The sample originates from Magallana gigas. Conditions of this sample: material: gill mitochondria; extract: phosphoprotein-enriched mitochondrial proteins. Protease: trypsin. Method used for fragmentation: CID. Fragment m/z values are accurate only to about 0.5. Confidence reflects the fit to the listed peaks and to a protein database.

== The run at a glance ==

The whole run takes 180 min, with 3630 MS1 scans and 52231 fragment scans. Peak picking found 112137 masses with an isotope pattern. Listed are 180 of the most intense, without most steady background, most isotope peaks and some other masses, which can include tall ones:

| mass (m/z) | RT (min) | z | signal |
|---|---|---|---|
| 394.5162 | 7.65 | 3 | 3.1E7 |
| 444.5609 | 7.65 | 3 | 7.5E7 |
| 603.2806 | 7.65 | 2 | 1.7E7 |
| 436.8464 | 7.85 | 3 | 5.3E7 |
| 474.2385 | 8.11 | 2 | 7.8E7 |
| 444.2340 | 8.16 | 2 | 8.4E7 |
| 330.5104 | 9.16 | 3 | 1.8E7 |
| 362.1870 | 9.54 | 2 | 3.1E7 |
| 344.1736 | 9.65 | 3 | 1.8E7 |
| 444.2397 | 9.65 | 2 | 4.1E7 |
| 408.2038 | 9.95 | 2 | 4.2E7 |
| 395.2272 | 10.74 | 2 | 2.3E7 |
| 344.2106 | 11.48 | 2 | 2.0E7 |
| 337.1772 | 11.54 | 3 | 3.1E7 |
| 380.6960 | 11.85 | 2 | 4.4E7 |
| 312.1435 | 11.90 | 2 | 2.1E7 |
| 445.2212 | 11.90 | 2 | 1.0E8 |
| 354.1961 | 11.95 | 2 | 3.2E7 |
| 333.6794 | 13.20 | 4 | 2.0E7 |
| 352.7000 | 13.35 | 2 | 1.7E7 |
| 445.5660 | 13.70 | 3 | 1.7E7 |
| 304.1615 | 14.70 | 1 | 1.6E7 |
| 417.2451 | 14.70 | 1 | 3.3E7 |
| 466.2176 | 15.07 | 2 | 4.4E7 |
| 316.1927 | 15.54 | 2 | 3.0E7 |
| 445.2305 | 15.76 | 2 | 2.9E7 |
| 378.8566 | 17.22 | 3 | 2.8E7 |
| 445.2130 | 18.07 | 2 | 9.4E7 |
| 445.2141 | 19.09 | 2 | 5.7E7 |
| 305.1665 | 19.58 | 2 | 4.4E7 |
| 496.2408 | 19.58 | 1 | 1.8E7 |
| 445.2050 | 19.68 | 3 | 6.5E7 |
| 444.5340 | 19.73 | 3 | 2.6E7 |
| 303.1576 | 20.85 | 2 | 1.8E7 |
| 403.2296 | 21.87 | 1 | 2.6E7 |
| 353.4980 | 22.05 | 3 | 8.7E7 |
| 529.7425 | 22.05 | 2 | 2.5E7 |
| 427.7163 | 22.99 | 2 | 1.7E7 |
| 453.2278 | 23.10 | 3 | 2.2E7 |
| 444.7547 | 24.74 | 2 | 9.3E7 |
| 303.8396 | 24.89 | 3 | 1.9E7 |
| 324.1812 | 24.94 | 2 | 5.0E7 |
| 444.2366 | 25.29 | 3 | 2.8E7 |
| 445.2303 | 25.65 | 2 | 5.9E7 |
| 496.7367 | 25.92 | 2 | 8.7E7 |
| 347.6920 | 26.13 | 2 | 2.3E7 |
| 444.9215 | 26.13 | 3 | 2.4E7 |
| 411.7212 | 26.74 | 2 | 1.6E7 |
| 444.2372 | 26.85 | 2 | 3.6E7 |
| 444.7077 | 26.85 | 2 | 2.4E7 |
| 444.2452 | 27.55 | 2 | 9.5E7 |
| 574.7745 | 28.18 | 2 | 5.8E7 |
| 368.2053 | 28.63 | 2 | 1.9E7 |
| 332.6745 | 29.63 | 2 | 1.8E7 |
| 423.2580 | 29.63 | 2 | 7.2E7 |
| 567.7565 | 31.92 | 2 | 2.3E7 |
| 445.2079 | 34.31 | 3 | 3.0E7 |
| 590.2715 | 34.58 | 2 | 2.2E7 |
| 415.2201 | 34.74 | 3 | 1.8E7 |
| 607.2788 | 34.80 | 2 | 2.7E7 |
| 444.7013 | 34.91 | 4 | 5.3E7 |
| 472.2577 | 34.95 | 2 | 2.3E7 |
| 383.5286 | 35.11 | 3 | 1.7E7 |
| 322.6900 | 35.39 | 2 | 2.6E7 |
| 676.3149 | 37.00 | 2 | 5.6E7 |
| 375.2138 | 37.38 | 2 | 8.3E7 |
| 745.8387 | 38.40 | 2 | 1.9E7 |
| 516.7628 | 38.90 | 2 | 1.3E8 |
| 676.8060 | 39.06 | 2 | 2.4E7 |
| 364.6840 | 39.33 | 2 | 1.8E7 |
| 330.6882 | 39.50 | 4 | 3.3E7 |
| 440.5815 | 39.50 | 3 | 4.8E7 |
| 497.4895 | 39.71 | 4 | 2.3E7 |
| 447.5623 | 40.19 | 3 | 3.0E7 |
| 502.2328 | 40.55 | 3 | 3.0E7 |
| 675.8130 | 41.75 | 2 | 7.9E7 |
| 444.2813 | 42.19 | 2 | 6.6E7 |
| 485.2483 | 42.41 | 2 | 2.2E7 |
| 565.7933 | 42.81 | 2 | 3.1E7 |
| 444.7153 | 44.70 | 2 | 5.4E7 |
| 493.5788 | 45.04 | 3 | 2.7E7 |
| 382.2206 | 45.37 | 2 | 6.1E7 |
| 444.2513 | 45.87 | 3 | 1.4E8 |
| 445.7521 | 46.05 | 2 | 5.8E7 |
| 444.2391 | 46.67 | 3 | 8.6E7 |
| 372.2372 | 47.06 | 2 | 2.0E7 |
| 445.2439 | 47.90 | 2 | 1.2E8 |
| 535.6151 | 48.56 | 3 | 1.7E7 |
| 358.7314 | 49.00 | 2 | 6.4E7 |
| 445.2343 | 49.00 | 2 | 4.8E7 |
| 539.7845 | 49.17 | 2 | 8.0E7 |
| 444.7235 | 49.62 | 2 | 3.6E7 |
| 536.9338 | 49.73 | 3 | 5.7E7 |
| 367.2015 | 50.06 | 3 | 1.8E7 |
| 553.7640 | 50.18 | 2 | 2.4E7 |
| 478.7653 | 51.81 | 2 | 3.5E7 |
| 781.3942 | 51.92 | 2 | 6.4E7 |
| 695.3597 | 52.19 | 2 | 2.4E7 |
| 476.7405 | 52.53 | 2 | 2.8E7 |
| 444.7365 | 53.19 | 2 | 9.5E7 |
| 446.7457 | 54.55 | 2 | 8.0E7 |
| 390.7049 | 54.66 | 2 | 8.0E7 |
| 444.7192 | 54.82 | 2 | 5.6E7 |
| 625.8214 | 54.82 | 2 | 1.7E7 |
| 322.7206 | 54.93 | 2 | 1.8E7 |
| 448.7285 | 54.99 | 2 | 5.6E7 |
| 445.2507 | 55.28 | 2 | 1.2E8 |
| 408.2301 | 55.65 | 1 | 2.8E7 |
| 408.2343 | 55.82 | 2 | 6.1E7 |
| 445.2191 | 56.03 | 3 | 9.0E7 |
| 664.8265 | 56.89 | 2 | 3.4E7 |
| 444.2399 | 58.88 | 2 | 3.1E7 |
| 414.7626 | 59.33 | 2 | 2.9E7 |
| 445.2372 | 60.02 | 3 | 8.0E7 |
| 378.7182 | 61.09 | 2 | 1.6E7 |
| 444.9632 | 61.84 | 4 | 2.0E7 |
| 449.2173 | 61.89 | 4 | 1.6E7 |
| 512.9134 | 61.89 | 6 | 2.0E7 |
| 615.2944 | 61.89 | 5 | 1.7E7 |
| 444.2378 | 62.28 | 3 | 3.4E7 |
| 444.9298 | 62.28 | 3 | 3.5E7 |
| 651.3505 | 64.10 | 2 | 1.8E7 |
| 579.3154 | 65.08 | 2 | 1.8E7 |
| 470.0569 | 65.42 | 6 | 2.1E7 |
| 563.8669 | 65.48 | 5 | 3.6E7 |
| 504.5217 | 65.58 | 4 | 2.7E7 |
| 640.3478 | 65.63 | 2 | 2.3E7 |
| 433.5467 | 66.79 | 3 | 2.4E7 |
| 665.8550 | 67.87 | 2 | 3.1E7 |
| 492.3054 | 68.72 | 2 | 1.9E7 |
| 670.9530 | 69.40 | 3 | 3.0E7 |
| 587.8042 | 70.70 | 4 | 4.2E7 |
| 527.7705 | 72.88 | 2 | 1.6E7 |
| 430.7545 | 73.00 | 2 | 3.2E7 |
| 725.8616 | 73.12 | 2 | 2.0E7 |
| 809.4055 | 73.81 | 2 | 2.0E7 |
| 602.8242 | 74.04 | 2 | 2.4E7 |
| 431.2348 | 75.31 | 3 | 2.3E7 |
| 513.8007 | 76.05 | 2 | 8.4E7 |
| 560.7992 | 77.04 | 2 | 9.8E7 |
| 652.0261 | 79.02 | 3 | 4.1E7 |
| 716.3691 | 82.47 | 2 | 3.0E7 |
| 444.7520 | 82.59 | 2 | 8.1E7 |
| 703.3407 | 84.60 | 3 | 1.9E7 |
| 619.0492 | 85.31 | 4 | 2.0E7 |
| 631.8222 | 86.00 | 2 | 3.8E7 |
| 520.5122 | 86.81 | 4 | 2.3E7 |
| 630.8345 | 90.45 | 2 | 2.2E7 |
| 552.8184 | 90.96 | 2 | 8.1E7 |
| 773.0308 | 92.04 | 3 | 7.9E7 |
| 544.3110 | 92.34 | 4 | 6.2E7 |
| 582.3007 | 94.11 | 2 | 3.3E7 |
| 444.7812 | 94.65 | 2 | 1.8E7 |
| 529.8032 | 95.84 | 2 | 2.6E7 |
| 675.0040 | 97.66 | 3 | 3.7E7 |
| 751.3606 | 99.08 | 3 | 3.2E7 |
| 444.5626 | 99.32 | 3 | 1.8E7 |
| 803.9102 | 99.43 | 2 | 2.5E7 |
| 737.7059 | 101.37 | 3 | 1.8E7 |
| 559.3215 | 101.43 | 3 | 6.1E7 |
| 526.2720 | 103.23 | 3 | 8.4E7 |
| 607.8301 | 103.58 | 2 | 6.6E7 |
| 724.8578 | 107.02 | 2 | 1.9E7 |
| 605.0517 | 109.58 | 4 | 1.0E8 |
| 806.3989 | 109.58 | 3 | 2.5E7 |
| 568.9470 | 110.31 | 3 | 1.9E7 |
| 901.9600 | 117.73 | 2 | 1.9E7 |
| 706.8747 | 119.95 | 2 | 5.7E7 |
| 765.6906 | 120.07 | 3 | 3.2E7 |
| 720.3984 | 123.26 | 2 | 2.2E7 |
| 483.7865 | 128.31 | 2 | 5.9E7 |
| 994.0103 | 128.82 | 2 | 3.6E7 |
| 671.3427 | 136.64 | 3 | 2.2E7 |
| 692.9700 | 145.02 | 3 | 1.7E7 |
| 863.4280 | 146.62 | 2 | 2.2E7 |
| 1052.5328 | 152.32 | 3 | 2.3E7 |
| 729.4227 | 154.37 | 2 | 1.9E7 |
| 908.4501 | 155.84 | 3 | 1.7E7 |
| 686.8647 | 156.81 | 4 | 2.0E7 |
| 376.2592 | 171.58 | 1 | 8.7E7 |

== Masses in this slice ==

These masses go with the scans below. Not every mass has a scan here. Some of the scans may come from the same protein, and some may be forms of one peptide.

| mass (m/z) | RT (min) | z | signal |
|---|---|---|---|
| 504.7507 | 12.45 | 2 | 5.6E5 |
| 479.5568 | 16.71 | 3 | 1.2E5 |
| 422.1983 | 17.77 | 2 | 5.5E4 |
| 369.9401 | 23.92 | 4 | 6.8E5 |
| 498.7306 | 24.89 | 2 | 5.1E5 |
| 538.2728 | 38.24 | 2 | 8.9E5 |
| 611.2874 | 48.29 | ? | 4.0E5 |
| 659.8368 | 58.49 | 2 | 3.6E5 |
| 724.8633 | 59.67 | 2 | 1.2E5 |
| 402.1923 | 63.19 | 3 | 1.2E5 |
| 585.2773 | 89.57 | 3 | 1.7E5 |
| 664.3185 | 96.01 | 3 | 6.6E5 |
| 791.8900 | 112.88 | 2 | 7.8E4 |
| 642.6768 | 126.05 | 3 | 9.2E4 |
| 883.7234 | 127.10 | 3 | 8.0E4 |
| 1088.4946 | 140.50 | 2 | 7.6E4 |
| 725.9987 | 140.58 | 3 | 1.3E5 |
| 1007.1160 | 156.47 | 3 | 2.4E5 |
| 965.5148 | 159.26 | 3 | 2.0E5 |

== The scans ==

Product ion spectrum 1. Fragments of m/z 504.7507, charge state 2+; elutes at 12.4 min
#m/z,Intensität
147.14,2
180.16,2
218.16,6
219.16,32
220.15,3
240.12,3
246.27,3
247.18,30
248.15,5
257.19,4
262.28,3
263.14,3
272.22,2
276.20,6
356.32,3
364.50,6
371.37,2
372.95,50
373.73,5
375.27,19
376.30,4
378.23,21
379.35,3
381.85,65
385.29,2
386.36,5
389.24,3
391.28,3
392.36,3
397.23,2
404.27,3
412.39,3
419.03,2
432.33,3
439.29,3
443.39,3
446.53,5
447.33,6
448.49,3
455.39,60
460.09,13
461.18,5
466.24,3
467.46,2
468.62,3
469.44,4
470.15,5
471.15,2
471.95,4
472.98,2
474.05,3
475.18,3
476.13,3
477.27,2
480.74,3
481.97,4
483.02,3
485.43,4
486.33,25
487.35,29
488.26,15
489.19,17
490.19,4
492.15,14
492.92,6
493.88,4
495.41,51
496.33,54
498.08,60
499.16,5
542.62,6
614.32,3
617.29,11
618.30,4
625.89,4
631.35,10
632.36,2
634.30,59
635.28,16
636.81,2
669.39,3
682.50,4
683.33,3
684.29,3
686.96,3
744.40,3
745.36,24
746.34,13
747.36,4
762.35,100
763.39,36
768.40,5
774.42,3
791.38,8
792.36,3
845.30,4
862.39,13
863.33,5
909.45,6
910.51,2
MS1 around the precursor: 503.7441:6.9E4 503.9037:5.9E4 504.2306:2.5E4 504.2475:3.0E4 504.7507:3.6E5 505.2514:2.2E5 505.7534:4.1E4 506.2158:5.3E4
Interpretation: VFQQQC(+57.02)AK
Certainty: 0.95
Protein: Glycosyltransferase 2-like domain-containing protein (A0A8W8LL96, Magallana gigas)
Fragment ions: y_6 762.35, y_6++ 381.85, y_7++ 455.39, y_5 634.30, parent-H2O++ 495.41, y_6 13C 763.39, a_2 219.16, b_2 247.18, b_4-NH3 486.33, y_6-NH3 745.36, y_3 378.23, b_3 375.27, y_4-NH3 489.19, y_5 13C 635.28, b_7 862.39, y_6-NH3 13C 746.34, y_5-NH3 617.29, b_5 631.35, b_6 791.38, y_2 218.16, y_7 909.45, b_7 13C 863.33, y_4-NH3 13C 490.19, b_3 13C 376.30, y_5-NH3 13C 618.30, b_6 13C 792.36, y_3 13C 379.35, b_5-NH3 614.32, b_6-NH3 774.42, y_7 13C 910.51, y_1 147.14, b_5 13C 632.36

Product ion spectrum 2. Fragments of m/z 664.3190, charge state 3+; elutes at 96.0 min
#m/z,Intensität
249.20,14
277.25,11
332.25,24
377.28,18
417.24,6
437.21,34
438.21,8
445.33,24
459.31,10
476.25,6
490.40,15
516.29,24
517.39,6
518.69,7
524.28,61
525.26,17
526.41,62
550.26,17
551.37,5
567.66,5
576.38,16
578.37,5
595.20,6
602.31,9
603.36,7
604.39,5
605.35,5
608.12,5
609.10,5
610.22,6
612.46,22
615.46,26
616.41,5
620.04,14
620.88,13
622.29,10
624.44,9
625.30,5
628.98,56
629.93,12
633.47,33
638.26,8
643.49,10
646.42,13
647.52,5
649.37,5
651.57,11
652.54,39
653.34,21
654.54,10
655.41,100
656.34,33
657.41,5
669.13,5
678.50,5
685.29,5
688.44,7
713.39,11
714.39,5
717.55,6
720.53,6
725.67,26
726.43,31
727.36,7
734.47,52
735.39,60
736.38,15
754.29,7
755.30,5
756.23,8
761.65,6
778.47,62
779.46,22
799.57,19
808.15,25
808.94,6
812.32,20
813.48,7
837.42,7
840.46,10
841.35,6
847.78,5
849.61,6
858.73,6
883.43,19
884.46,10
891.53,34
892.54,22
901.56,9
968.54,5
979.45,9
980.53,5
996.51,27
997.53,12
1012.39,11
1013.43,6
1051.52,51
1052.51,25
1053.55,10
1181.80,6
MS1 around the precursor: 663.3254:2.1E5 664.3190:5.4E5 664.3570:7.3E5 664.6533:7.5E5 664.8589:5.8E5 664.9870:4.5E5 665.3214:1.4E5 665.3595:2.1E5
Interpretation: IQNHELPFGDNAMFTTR
Certainty: 0.99
Protein: Glycosyltransferase 2-like domain-containing protein (A0A8W8LL96, Magallana gigas)
Fragment ions: y_5 655.41, y_4 524.28, b_6 735.39, y_11++ 628.98, b_13++ 734.47, b_11++ 633.47, y_5 13C 656.34, y_6 726.43, b_14++ 808.15, y_3 377.28, y_4 13C 525.26, b_10++ 576.38, b_8++ 490.40, b_6 13C 736.38, y_9 1012.39, y_7 840.46, b_5 622.29, b_8 979.45, b_11-H2O++ 624.44, y_5-NH3 638.26, y_6 13C 727.36, b_4-NH3 476.25, y_9 13C 1013.43, y_7 13C 841.35, b_8 13C 980.53, b_5-NH3 605.35, y_12++ 685.29

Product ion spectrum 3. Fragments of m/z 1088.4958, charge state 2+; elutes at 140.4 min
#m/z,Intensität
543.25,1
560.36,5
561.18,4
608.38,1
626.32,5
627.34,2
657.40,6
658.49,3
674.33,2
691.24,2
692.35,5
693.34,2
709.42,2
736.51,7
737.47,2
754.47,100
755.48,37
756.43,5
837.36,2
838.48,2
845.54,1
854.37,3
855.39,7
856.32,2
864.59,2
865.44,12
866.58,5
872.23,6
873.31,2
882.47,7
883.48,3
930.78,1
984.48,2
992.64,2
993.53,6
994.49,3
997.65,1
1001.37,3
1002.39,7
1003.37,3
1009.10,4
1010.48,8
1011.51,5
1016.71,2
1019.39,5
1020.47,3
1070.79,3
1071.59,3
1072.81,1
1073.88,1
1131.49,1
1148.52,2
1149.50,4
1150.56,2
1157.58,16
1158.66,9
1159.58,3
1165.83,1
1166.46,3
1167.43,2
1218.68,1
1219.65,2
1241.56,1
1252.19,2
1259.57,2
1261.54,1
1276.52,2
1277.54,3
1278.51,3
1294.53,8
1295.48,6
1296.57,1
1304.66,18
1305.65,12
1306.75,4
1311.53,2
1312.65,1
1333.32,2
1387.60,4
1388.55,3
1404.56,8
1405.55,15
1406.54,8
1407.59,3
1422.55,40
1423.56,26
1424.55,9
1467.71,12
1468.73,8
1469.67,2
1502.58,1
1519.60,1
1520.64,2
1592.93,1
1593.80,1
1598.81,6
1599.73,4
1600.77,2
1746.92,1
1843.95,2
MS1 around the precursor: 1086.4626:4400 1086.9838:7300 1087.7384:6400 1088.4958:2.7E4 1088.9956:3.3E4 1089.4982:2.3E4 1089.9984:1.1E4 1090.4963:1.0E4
Interpretation: SGGDNFMYFFQQPPGGLGEK
Certainty: 0.99
Protein: Glycosyltransferase 2-like domain-containing protein (A0A8W8LL96, Magallana gigas)
Fragment ions: y_8 754.47, b_12 1422.55, y_8 13C 755.48, b_12 13C 1423.56, y_12 1304.66, y_11 1157.58, b_12-NH3 1405.55, y_12 13C 1305.65, y_13 1467.71, y_9-NH3 865.44, y_11 13C 1158.66, y_13 13C 1468.73, b_12-NH3 13C 1406.54, b_12-H2O 1404.56, y_10 1010.48, b_11 1294.53, b_9-NH3 1002.39, b_8-NH3 855.39, y_9 882.47, y_10-NH3 993.53, b_11 13C 1295.48, y_7 657.40, b_8 872.23, y_14 1598.81, b_9 1019.39, y_9-NH3 13C 866.58, y_6 560.36, y_10 13C 1011.51, b_7-NH3 692.35, b_10-NH3 1149.50, b_10 1166.46, b_8-H2O 854.37, b_9 13C 1020.47, b_11-NH3 1277.54, y_10-NH3 13C 994.49, b_9-H2O 1001.37, b_9-NH3 13C 1003.37, y_9 13C 883.48, b_11-NH3 13C 1278.51, y_7 13C 658.49, b_8-NH3 13C 856.32, b_10 13C 1167.43, b_10-NH3 13C 1150.56, b_10-H2O 1148.52, b_8 13C 873.31, b_7-NH3 13C 693.34, b_13 13C 1520.64, b_13 1519.60

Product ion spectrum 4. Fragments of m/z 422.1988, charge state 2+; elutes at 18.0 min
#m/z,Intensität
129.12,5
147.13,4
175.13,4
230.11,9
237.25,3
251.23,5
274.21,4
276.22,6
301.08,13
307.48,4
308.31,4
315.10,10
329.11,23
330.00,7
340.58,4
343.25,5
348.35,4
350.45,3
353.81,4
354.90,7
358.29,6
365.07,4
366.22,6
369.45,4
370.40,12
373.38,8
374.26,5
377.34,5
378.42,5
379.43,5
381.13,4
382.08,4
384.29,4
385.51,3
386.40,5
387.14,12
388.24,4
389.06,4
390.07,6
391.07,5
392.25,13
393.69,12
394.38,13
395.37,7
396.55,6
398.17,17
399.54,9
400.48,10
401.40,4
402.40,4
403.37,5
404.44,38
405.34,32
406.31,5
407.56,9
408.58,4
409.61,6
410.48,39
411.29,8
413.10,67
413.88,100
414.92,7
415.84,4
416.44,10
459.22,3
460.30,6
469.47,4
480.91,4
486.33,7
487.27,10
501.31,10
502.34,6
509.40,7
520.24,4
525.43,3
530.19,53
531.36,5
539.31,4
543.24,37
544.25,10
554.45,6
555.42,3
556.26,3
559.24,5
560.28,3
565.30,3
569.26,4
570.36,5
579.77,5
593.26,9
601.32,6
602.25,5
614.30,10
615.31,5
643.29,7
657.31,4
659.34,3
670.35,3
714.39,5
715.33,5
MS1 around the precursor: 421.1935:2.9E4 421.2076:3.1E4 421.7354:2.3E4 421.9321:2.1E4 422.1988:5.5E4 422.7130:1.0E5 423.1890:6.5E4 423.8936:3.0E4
Interpretation: none found

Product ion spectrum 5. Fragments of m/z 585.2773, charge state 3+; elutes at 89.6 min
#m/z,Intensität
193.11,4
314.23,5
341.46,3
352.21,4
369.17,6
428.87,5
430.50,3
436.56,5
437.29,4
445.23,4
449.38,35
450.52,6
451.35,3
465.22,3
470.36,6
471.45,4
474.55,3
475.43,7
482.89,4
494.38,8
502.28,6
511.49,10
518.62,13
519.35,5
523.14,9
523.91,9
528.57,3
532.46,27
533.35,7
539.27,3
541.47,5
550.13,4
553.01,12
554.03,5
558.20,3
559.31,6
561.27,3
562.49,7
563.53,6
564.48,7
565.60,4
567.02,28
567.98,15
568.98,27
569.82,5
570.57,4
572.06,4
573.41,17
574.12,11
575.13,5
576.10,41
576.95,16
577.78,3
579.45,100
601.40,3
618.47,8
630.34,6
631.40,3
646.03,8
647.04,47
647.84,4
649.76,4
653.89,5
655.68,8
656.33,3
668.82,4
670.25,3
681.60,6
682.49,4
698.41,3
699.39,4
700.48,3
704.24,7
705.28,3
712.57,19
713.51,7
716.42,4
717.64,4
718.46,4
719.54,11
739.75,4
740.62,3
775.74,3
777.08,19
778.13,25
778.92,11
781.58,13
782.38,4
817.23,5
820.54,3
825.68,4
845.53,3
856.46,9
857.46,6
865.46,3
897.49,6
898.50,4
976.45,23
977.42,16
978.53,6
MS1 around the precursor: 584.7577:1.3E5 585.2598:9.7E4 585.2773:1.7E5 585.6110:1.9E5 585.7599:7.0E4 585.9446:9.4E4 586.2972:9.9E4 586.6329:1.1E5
Interpretation: not identified

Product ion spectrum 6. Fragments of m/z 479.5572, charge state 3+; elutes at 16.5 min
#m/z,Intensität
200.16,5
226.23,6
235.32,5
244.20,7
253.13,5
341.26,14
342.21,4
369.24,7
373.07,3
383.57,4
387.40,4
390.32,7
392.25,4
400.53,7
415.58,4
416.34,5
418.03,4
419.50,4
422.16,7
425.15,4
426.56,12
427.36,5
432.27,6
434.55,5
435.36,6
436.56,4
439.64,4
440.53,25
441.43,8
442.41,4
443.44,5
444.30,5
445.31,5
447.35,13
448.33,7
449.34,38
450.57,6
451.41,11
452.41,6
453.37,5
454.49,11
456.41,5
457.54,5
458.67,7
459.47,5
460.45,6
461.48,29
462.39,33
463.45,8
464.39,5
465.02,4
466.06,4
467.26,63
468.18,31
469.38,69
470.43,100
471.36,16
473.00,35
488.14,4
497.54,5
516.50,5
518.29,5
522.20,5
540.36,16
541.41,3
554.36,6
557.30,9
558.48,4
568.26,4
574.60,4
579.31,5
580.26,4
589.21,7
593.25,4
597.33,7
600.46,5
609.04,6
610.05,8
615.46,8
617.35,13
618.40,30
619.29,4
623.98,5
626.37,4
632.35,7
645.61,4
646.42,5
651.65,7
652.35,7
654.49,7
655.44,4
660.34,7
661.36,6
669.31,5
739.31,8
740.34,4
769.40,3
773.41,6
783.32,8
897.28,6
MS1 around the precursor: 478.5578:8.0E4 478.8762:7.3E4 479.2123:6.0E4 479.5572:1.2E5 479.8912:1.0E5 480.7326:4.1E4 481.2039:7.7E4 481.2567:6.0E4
Interpretation: (+42.01)-MDHENNNAPKPK
Certainty: 0.99
Protein: Magnesium-dependent phosphatase 1 (CGI_10021417, K1QJF0, Magallana gigas)
Fragment ions: y_4 469.38, b_7++ 449.34, y_5 540.36, y_4-H2O 451.41, b_6 783.32, y_2 244.20, y_6 654.49, b_7 897.28, b_5 669.31, y_5 13C 541.41

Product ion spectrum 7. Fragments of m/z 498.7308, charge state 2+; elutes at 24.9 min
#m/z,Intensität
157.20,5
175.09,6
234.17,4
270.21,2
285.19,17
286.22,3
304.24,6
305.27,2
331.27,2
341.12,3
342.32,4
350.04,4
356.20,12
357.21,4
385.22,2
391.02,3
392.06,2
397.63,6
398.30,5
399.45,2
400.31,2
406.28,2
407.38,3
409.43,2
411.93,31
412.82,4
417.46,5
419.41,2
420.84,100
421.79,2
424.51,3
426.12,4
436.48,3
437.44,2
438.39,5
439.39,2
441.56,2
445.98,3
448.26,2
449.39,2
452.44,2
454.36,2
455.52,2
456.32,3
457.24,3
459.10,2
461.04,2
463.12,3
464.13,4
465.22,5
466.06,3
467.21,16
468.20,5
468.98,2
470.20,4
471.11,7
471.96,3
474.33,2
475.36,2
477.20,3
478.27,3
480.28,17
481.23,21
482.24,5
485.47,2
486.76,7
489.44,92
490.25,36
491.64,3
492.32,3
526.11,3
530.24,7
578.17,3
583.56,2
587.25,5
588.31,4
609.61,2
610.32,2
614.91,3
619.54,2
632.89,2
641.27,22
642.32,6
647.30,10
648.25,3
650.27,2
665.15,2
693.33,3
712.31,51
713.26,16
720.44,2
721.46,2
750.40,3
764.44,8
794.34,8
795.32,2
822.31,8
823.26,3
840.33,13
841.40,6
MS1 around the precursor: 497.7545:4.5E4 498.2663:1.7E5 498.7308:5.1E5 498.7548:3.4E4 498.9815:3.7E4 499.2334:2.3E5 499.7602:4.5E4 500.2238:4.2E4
Interpretation: GVQAC(+71.04)YER
Certainty: 0.90
Protein: Guanine nucleotide-binding protein G(s) subunit alpha (CGI_10022272, K1QTU5, Magallana gigas)
Fragment ions: y_6++ 420.84, parent-H2O++ 489.44, y_5 712.31, y_6-H2O++ 411.93, y_4 641.27, b_3 285.19, y_3 467.21, y_5 13C 713.26, y_6 840.33, b_4 356.20, a_7 794.34, b_5 530.24, y_2 304.24, y_1 175.09, y_6 13C 841.40, y_4 13C 642.32, y_3 13C 468.20, b_4 13C 357.21, b_6 693.33

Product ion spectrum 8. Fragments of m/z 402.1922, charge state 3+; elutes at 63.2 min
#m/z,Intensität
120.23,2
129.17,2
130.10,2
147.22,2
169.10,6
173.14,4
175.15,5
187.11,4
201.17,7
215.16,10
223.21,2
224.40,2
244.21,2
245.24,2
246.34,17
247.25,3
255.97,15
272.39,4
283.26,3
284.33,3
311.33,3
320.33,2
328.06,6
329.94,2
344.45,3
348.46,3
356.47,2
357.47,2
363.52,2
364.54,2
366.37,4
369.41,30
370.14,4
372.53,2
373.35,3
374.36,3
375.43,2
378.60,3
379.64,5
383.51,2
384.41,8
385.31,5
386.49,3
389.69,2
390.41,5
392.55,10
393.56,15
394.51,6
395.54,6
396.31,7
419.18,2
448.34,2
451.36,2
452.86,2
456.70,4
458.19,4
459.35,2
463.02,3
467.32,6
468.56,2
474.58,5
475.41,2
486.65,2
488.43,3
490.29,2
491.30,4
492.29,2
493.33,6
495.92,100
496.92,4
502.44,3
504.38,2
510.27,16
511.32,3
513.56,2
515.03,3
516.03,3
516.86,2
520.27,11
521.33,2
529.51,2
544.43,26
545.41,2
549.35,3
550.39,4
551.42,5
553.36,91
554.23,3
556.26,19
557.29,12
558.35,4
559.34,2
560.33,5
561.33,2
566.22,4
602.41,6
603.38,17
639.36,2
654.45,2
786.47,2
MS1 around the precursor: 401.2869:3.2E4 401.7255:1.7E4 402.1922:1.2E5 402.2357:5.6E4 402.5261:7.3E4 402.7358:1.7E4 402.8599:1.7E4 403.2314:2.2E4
Interpretation: VDGFFEPEHK
Certainty: 0.99
Protein: Glutamate receptor 1 (A0A8W8J3N2, Magallana gigas)
Fragment ions: y_8++ 495.92, y_9++ 553.36, y_9+++ 369.41, y_9-H2O++ 544.43, y_4 510.27, y_4++ 255.97, y_6++ 393.56, b_2 215.16, b_5 566.22, y_4 13C 511.32, b_4 419.18

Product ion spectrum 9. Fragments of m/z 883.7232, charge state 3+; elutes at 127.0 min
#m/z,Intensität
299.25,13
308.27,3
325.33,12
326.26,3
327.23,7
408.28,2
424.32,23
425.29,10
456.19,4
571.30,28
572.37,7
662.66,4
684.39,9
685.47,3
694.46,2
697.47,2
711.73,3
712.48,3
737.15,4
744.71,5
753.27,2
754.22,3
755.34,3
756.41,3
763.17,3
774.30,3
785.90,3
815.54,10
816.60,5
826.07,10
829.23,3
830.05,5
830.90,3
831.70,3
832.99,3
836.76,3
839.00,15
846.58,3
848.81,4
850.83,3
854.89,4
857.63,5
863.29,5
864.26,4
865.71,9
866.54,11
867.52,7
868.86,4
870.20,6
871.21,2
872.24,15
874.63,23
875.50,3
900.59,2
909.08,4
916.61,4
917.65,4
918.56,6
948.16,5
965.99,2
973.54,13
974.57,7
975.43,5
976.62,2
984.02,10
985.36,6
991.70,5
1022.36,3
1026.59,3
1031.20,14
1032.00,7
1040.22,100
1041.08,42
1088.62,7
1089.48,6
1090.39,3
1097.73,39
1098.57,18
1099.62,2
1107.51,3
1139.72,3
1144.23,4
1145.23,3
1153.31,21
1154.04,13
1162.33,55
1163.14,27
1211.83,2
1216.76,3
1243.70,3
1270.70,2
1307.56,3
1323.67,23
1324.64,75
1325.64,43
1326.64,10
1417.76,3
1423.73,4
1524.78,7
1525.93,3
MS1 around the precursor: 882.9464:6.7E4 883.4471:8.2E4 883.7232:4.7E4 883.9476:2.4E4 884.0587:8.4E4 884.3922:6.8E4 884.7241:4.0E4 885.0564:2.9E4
Interpretation: YYEDPSDEYRDNEGTMLPLWR
Certainty: 0.99
Protein: Dynein intermediate chain 2, ciliary (A0A8W8IB06, Magallana gigas)
Fragment ions: y_17++ or b_17++ 1040.22, b_9 or y_19++ 1162.33, y_18++ 1097.73, y_4 or b_4 571.30, b_13++ 839.00, b_17-H2O++ or y_17-H2O++ 1031.20, y_8 973.54, a_2 299.25, y_13++ 826.07, y_6 815.54, y_5 684.39, b_2 327.23, y_8 13C 974.57, b_7 870.20, y_16++ 991.70, y_6 13C 816.60, y_15++ 948.16, y_7 916.61, b_3 456.19, b_6 755.34, y_5 13C 685.47, y_20++ 1243.70, b_12++ 774.30, y_10 1216.76, b_7 13C 871.21

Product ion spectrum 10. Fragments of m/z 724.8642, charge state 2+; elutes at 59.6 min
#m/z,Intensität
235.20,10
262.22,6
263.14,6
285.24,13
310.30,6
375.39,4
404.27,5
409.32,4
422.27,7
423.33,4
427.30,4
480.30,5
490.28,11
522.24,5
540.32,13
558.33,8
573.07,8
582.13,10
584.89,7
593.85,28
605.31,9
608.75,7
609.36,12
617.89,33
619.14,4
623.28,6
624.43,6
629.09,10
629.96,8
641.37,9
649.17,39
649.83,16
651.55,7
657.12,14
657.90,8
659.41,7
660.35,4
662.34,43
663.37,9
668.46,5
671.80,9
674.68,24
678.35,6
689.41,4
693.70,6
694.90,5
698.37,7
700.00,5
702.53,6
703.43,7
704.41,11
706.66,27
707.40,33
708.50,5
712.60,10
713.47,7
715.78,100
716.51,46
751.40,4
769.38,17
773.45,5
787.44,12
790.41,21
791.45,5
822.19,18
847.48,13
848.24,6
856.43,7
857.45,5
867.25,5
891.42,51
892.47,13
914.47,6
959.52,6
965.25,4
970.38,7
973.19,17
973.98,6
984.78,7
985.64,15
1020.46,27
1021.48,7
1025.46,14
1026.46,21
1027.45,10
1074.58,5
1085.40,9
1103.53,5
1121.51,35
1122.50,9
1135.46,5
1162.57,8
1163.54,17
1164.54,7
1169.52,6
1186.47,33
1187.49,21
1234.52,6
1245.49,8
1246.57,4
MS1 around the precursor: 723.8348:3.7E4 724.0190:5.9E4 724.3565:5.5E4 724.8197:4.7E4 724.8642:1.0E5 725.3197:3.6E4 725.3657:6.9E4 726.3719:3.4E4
Interpretation: LTITETQGDDISR
Certainty: 0.99
Protein: Dynein intermediate chain 2, ciliary (A0A8W8IB06, Magallana gigas)
Fragment ions: parent-H2O++ 715.78, y_8 891.42, y_6 662.34, y_10 1121.51, y_11++ 617.89, y_9 1020.46, y_7 790.41, b_7-H2O 769.38, y_8 13C 892.47, b_5-H2O 540.32, b_7 787.44, y_4 490.28, b_6-H2O 641.37, y_6 13C 663.37, y_5 605.31, y_10 13C 1122.50, b_5 558.33, b_6 659.41, y_9 13C 1021.48, y_2 262.22, b_11-H2O 1169.52, y_11 1234.52, b_3-H2O 310.30, b_9 959.52, b_10 1074.58, y_7 13C 791.45, y_10-H2O 1103.53

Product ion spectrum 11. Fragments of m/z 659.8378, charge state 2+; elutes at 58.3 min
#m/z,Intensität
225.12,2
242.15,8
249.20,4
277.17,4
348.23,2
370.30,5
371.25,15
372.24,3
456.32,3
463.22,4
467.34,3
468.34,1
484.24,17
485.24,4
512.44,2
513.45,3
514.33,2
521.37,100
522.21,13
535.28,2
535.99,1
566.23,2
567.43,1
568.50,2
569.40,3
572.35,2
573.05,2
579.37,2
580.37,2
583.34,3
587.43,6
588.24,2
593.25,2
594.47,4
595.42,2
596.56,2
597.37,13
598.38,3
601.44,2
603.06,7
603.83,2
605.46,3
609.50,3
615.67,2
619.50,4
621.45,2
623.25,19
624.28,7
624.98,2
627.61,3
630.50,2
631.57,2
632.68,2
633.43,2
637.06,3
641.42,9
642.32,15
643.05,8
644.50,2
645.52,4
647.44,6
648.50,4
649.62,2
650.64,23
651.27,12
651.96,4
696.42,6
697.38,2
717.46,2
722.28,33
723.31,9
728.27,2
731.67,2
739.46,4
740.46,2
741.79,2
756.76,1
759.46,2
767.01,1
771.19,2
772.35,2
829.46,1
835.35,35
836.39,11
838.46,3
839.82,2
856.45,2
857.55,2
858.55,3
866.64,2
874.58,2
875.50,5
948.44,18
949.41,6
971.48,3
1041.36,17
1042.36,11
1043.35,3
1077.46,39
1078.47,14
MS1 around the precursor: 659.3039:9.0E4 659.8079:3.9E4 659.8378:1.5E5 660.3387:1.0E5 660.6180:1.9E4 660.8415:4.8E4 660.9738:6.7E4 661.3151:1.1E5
Interpretation: IQEIIVC(+57.02)DGGSK
Certainty: 0.99
Protein: Glycosyltransferase 2-like domain-containing protein (A0A8W8LL96, Magallana gigas)
Fragment ions: y_10 1077.46, y_8 835.35, y_7 722.28, parent-H2O++ 650.64, y_6 623.25, y_9 948.44, b_4 484.24, b_3 371.25, y_10 13C 1078.47, b_5 597.37, y_8 13C 836.39, y_7 13C 723.31, b_2 242.15, y_6 13C 624.28, b_6 696.42, y_9 13C 949.41, y_5 463.22, b_4 13C 485.24, a_5 569.40, b_5 13C 598.38, a_4 456.32, b_3 13C 372.24, b_7-H2O 838.46, b_8 971.48, b_5-H2O 579.37, b_2-NH3 225.12, y_4 348.23, b_7 856.45, b_6 13C 697.38

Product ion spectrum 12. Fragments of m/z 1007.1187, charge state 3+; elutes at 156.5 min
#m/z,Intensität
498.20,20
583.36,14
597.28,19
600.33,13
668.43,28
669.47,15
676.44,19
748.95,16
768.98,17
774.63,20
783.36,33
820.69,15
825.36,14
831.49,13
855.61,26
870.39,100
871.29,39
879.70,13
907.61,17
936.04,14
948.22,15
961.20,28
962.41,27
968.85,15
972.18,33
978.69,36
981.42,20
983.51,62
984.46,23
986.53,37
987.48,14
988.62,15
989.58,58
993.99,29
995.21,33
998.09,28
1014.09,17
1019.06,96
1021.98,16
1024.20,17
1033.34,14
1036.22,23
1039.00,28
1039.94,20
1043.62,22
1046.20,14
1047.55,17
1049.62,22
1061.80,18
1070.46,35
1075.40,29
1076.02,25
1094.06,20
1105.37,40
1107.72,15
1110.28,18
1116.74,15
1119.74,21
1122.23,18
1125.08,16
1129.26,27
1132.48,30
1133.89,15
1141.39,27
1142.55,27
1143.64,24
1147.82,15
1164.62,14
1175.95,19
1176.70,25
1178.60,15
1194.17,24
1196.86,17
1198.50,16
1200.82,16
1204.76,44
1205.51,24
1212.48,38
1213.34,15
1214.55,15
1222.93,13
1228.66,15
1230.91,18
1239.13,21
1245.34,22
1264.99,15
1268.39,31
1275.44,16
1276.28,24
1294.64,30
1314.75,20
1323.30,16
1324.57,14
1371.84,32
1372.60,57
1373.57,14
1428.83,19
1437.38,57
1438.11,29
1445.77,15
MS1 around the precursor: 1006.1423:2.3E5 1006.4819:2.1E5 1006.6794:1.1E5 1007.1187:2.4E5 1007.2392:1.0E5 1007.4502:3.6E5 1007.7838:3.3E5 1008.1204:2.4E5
Interpretation: YAFSPLLDAADEEEEENLISDAFDGMK
Certainty: 0.90
Protein: Transmembrane protein 87A (A0A8W8HW54, Magallana gigas)
Fragment ions: y_8 870.39, b_18++ 1019.06, y_9 983.51, b_26++ 1437.38, y_8 13C 871.29, b_22++ 1212.48, y_7 783.36, b_25++ 1371.84, y_6 668.43, b_21++ 1176.70, y_23++ 1276.28, y_9 13C 984.46, b_10 1049.62, y_5 597.28, y_26++ 1428.83, y_6 13C 669.47, b_11 1164.62

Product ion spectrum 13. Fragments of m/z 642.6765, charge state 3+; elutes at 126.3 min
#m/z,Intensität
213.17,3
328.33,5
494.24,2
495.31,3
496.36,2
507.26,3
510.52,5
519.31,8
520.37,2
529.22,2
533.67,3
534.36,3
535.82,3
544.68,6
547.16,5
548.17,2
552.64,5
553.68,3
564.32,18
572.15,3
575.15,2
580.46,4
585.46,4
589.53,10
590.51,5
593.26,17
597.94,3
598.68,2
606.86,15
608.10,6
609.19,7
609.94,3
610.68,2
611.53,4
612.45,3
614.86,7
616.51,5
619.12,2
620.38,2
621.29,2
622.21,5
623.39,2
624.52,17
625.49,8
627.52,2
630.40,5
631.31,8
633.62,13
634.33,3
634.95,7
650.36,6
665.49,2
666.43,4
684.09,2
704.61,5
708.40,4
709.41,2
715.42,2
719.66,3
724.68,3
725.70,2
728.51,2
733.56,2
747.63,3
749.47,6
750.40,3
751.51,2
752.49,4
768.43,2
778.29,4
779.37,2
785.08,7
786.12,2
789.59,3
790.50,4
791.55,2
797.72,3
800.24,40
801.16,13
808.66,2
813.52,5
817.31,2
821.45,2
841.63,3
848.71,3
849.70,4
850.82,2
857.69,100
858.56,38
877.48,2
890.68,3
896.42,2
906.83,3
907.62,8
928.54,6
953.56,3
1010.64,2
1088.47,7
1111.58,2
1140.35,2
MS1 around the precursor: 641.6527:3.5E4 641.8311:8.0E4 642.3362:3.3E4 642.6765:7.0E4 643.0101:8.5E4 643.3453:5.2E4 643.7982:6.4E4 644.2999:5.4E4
Interpretation: LVDPERPLVSAVMGEWK
Certainty: 0.99
Protein: Glutamate receptor 1 (A0A8W8J3N2, Magallana gigas)
Fragment ions: y_15++ 857.69, y_14++ 800.24, b_11++ 589.53, y_4 519.31, y_5 650.36, y_6 749.47, b_3 328.33, y_6 13C 750.40, y_4 13C 520.37

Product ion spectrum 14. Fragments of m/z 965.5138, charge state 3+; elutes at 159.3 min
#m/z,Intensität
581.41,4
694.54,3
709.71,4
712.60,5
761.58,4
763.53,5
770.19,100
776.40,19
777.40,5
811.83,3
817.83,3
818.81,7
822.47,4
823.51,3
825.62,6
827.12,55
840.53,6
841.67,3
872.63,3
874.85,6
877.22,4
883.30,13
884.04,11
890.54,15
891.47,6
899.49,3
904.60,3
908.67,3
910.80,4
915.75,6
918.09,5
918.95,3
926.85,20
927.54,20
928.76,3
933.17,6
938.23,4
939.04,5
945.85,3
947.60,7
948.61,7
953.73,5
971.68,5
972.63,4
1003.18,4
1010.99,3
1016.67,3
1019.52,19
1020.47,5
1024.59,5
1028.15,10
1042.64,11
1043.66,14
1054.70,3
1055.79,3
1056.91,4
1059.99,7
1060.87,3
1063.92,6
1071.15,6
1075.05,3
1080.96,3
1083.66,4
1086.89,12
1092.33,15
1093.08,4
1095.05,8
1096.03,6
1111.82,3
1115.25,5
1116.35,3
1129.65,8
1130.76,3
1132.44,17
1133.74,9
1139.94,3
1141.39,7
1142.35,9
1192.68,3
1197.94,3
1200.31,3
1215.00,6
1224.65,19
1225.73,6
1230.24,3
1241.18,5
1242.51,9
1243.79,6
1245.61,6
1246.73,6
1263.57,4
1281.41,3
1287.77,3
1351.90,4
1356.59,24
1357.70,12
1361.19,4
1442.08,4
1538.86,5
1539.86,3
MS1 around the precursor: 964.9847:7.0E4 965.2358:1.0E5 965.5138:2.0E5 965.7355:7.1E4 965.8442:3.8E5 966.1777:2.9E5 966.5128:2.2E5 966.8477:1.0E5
Interpretation: DAILSIVGAMASLNPPVLLENPDNQFR
Certainty: 0.90
Protein: Guanine nucleotide-binding protein G(s) subunit alpha (CGI_10022272, K1QTU5, Magallana gigas)
Fragment ions: y_13++ 770.19, y_14++ 827.12, b_14 1356.59, y_16++ 926.85, y_6 776.40, y_8 1019.52, b_13-H2O 1224.65, y_9 1132.44, y_7 890.54, y_20++ 1092.33, y_15++ 883.30, b_14 13C 1357.70, b_11 1042.64, y_18++ 1028.15, b_13 1242.51, b_12 1129.65, b_13-H2O 13C 1225.73, y_10 1245.61, y_7 13C 891.47, b_9 840.53, y_10 13C 1246.73, b_10 971.68, y_13 1538.86, y_8 13C 1020.47, y_6 13C 777.40, b_10 13C 972.63, y_13 13C 1539.86, b_9 13C 841.67, b_12 13C 1130.76

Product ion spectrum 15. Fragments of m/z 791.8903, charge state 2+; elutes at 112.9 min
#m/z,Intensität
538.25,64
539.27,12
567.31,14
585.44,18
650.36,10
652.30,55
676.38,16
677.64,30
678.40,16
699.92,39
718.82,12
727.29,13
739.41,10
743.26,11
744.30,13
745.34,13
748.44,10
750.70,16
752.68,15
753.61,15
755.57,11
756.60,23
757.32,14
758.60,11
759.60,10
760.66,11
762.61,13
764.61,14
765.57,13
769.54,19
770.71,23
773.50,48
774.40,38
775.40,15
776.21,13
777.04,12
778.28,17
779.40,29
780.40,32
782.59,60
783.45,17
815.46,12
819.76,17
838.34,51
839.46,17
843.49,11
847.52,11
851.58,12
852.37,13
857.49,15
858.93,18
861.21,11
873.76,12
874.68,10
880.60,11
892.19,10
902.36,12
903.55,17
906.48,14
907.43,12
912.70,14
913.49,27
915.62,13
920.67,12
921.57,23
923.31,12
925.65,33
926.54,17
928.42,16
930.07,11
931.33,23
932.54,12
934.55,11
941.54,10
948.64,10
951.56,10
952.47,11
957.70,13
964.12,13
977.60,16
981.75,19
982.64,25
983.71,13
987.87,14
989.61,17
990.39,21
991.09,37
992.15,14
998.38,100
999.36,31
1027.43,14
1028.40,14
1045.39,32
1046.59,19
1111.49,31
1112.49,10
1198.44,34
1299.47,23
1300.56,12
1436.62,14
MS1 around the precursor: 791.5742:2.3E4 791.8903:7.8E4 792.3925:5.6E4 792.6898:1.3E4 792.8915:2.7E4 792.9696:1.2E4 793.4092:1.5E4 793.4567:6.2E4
Interpretation: LAVTSLC(+57.02)WNPMYK
Certainty: 0.99
Protein: Dynein intermediate chain 2, ciliary (A0A8W8IB06, Magallana gigas)
Fragment ions: y_7 998.38, y_4 538.25, parent-H2O++ 782.59, y_5 652.30, y_6 838.34, y_11++ 699.92, y_9 1198.44, b_9 1045.39, y_8 1111.49, y_7 13C 999.36, b_8 931.33, y_10 1299.47, b_9 13C 1046.59, y_6 13C 839.46, b_12 1436.62, b_6-H2O 567.31, b_9-H2O 1027.43, b_7-H2O 727.29, y_10 13C 1300.56, y_4 13C 539.27, y_8 13C 1112.49, y_10++ 650.36

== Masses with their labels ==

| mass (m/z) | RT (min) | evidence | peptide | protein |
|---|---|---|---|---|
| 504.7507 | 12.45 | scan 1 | VFQQQC(+57.02)AK | Glycosyltransferase 2-like domain-containing protein (A0A8W8LL96) |
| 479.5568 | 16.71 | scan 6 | (+42.01)-MDHENNNAPKPK | Magnesium-dependent phosphatase 1 (K1QJF0) |
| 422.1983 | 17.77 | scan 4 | unknown | - |
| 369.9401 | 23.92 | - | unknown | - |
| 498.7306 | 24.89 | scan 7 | GVQAC(+71.04)YER | Guanine nucleotide-binding protein G(s) subunit alpha (K1QTU5) |
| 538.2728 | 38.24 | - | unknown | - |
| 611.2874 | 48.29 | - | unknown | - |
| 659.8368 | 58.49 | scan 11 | IQEIIVC(+57.02)DGGSK | Glycosyltransferase 2-like domain-containing protein (A0A8W8LL96) |
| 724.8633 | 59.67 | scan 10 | LTITETQGDDISR | Dynein intermediate chain 2, ciliary (A0A8W8IB06) |
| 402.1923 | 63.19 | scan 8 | VDGFFEPEHK | Glutamate receptor 1 (A0A8W8J3N2) |
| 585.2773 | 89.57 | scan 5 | unknown | - |
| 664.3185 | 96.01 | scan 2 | IQNHELPFGDNAMFTTR | Glycosyltransferase 2-like domain-containing protein (A0A8W8LL96) |
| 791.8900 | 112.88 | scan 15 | LAVTSLC(+57.02)WNPMYK | Dynein intermediate chain 2, ciliary (A0A8W8IB06) |
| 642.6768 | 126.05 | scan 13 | LVDPERPLVSAVMGEWK | Glutamate receptor 1 (A0A8W8J3N2) |
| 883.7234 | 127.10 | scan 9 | YYEDPSDEYRDNEGTMLPLWR | Dynein intermediate chain 2, ciliary (A0A8W8IB06) |
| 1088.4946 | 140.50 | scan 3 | SGGDNFMYFFQQPPGGLGEK | Glycosyltransferase 2-like domain-containing protein (A0A8W8LL96) |
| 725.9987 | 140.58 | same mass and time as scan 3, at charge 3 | SGGDNFMYFFQQPPGGLGEK | Glycosyltransferase 2-like domain-containing protein (A0A8W8LL96) |
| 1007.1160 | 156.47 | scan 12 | YAFSPLLDAADEEEEENLISDAFDGMK | Transmembrane protein 87A (A0A8W8HW54) |
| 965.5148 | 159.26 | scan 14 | DAILSIVGAMASLNPPVLLENPDNQFR | Guanine nucleotide-binding protein G(s) subunit alpha (K1QTU5) |

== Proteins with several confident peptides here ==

- Scans 1, 2, 3 and 11: 4 peptides of Glycosyltransferase 2-like domain-containing protein (A0A8W8LL96, Magallana gigas). These scans cover residues 108-127, 208-215, 288-299 and 402-418 of its 511 residues.
- Scans 7 and 14: 2 peptides of Guanine nucleotide-binding protein G(s) subunit alpha (CGI_10022272, K1QTU5, Magallana gigas). These scans cover residues 85-111 and 142-149 of its 413 residues.
- Scans 8 and 13: 2 peptides of Glutamate receptor 1 (A0A8W8J3N2, Magallana gigas). These scans cover residues 29-38 and 274-290 of its 907 residues.
- Scans 9, 10 and 15: 3 peptides of Dynein intermediate chain 2, ciliary (A0A8W8IB06, Magallana gigas). These scans cover residues 269-281, 307-327 and 336-348 of its 753 residues.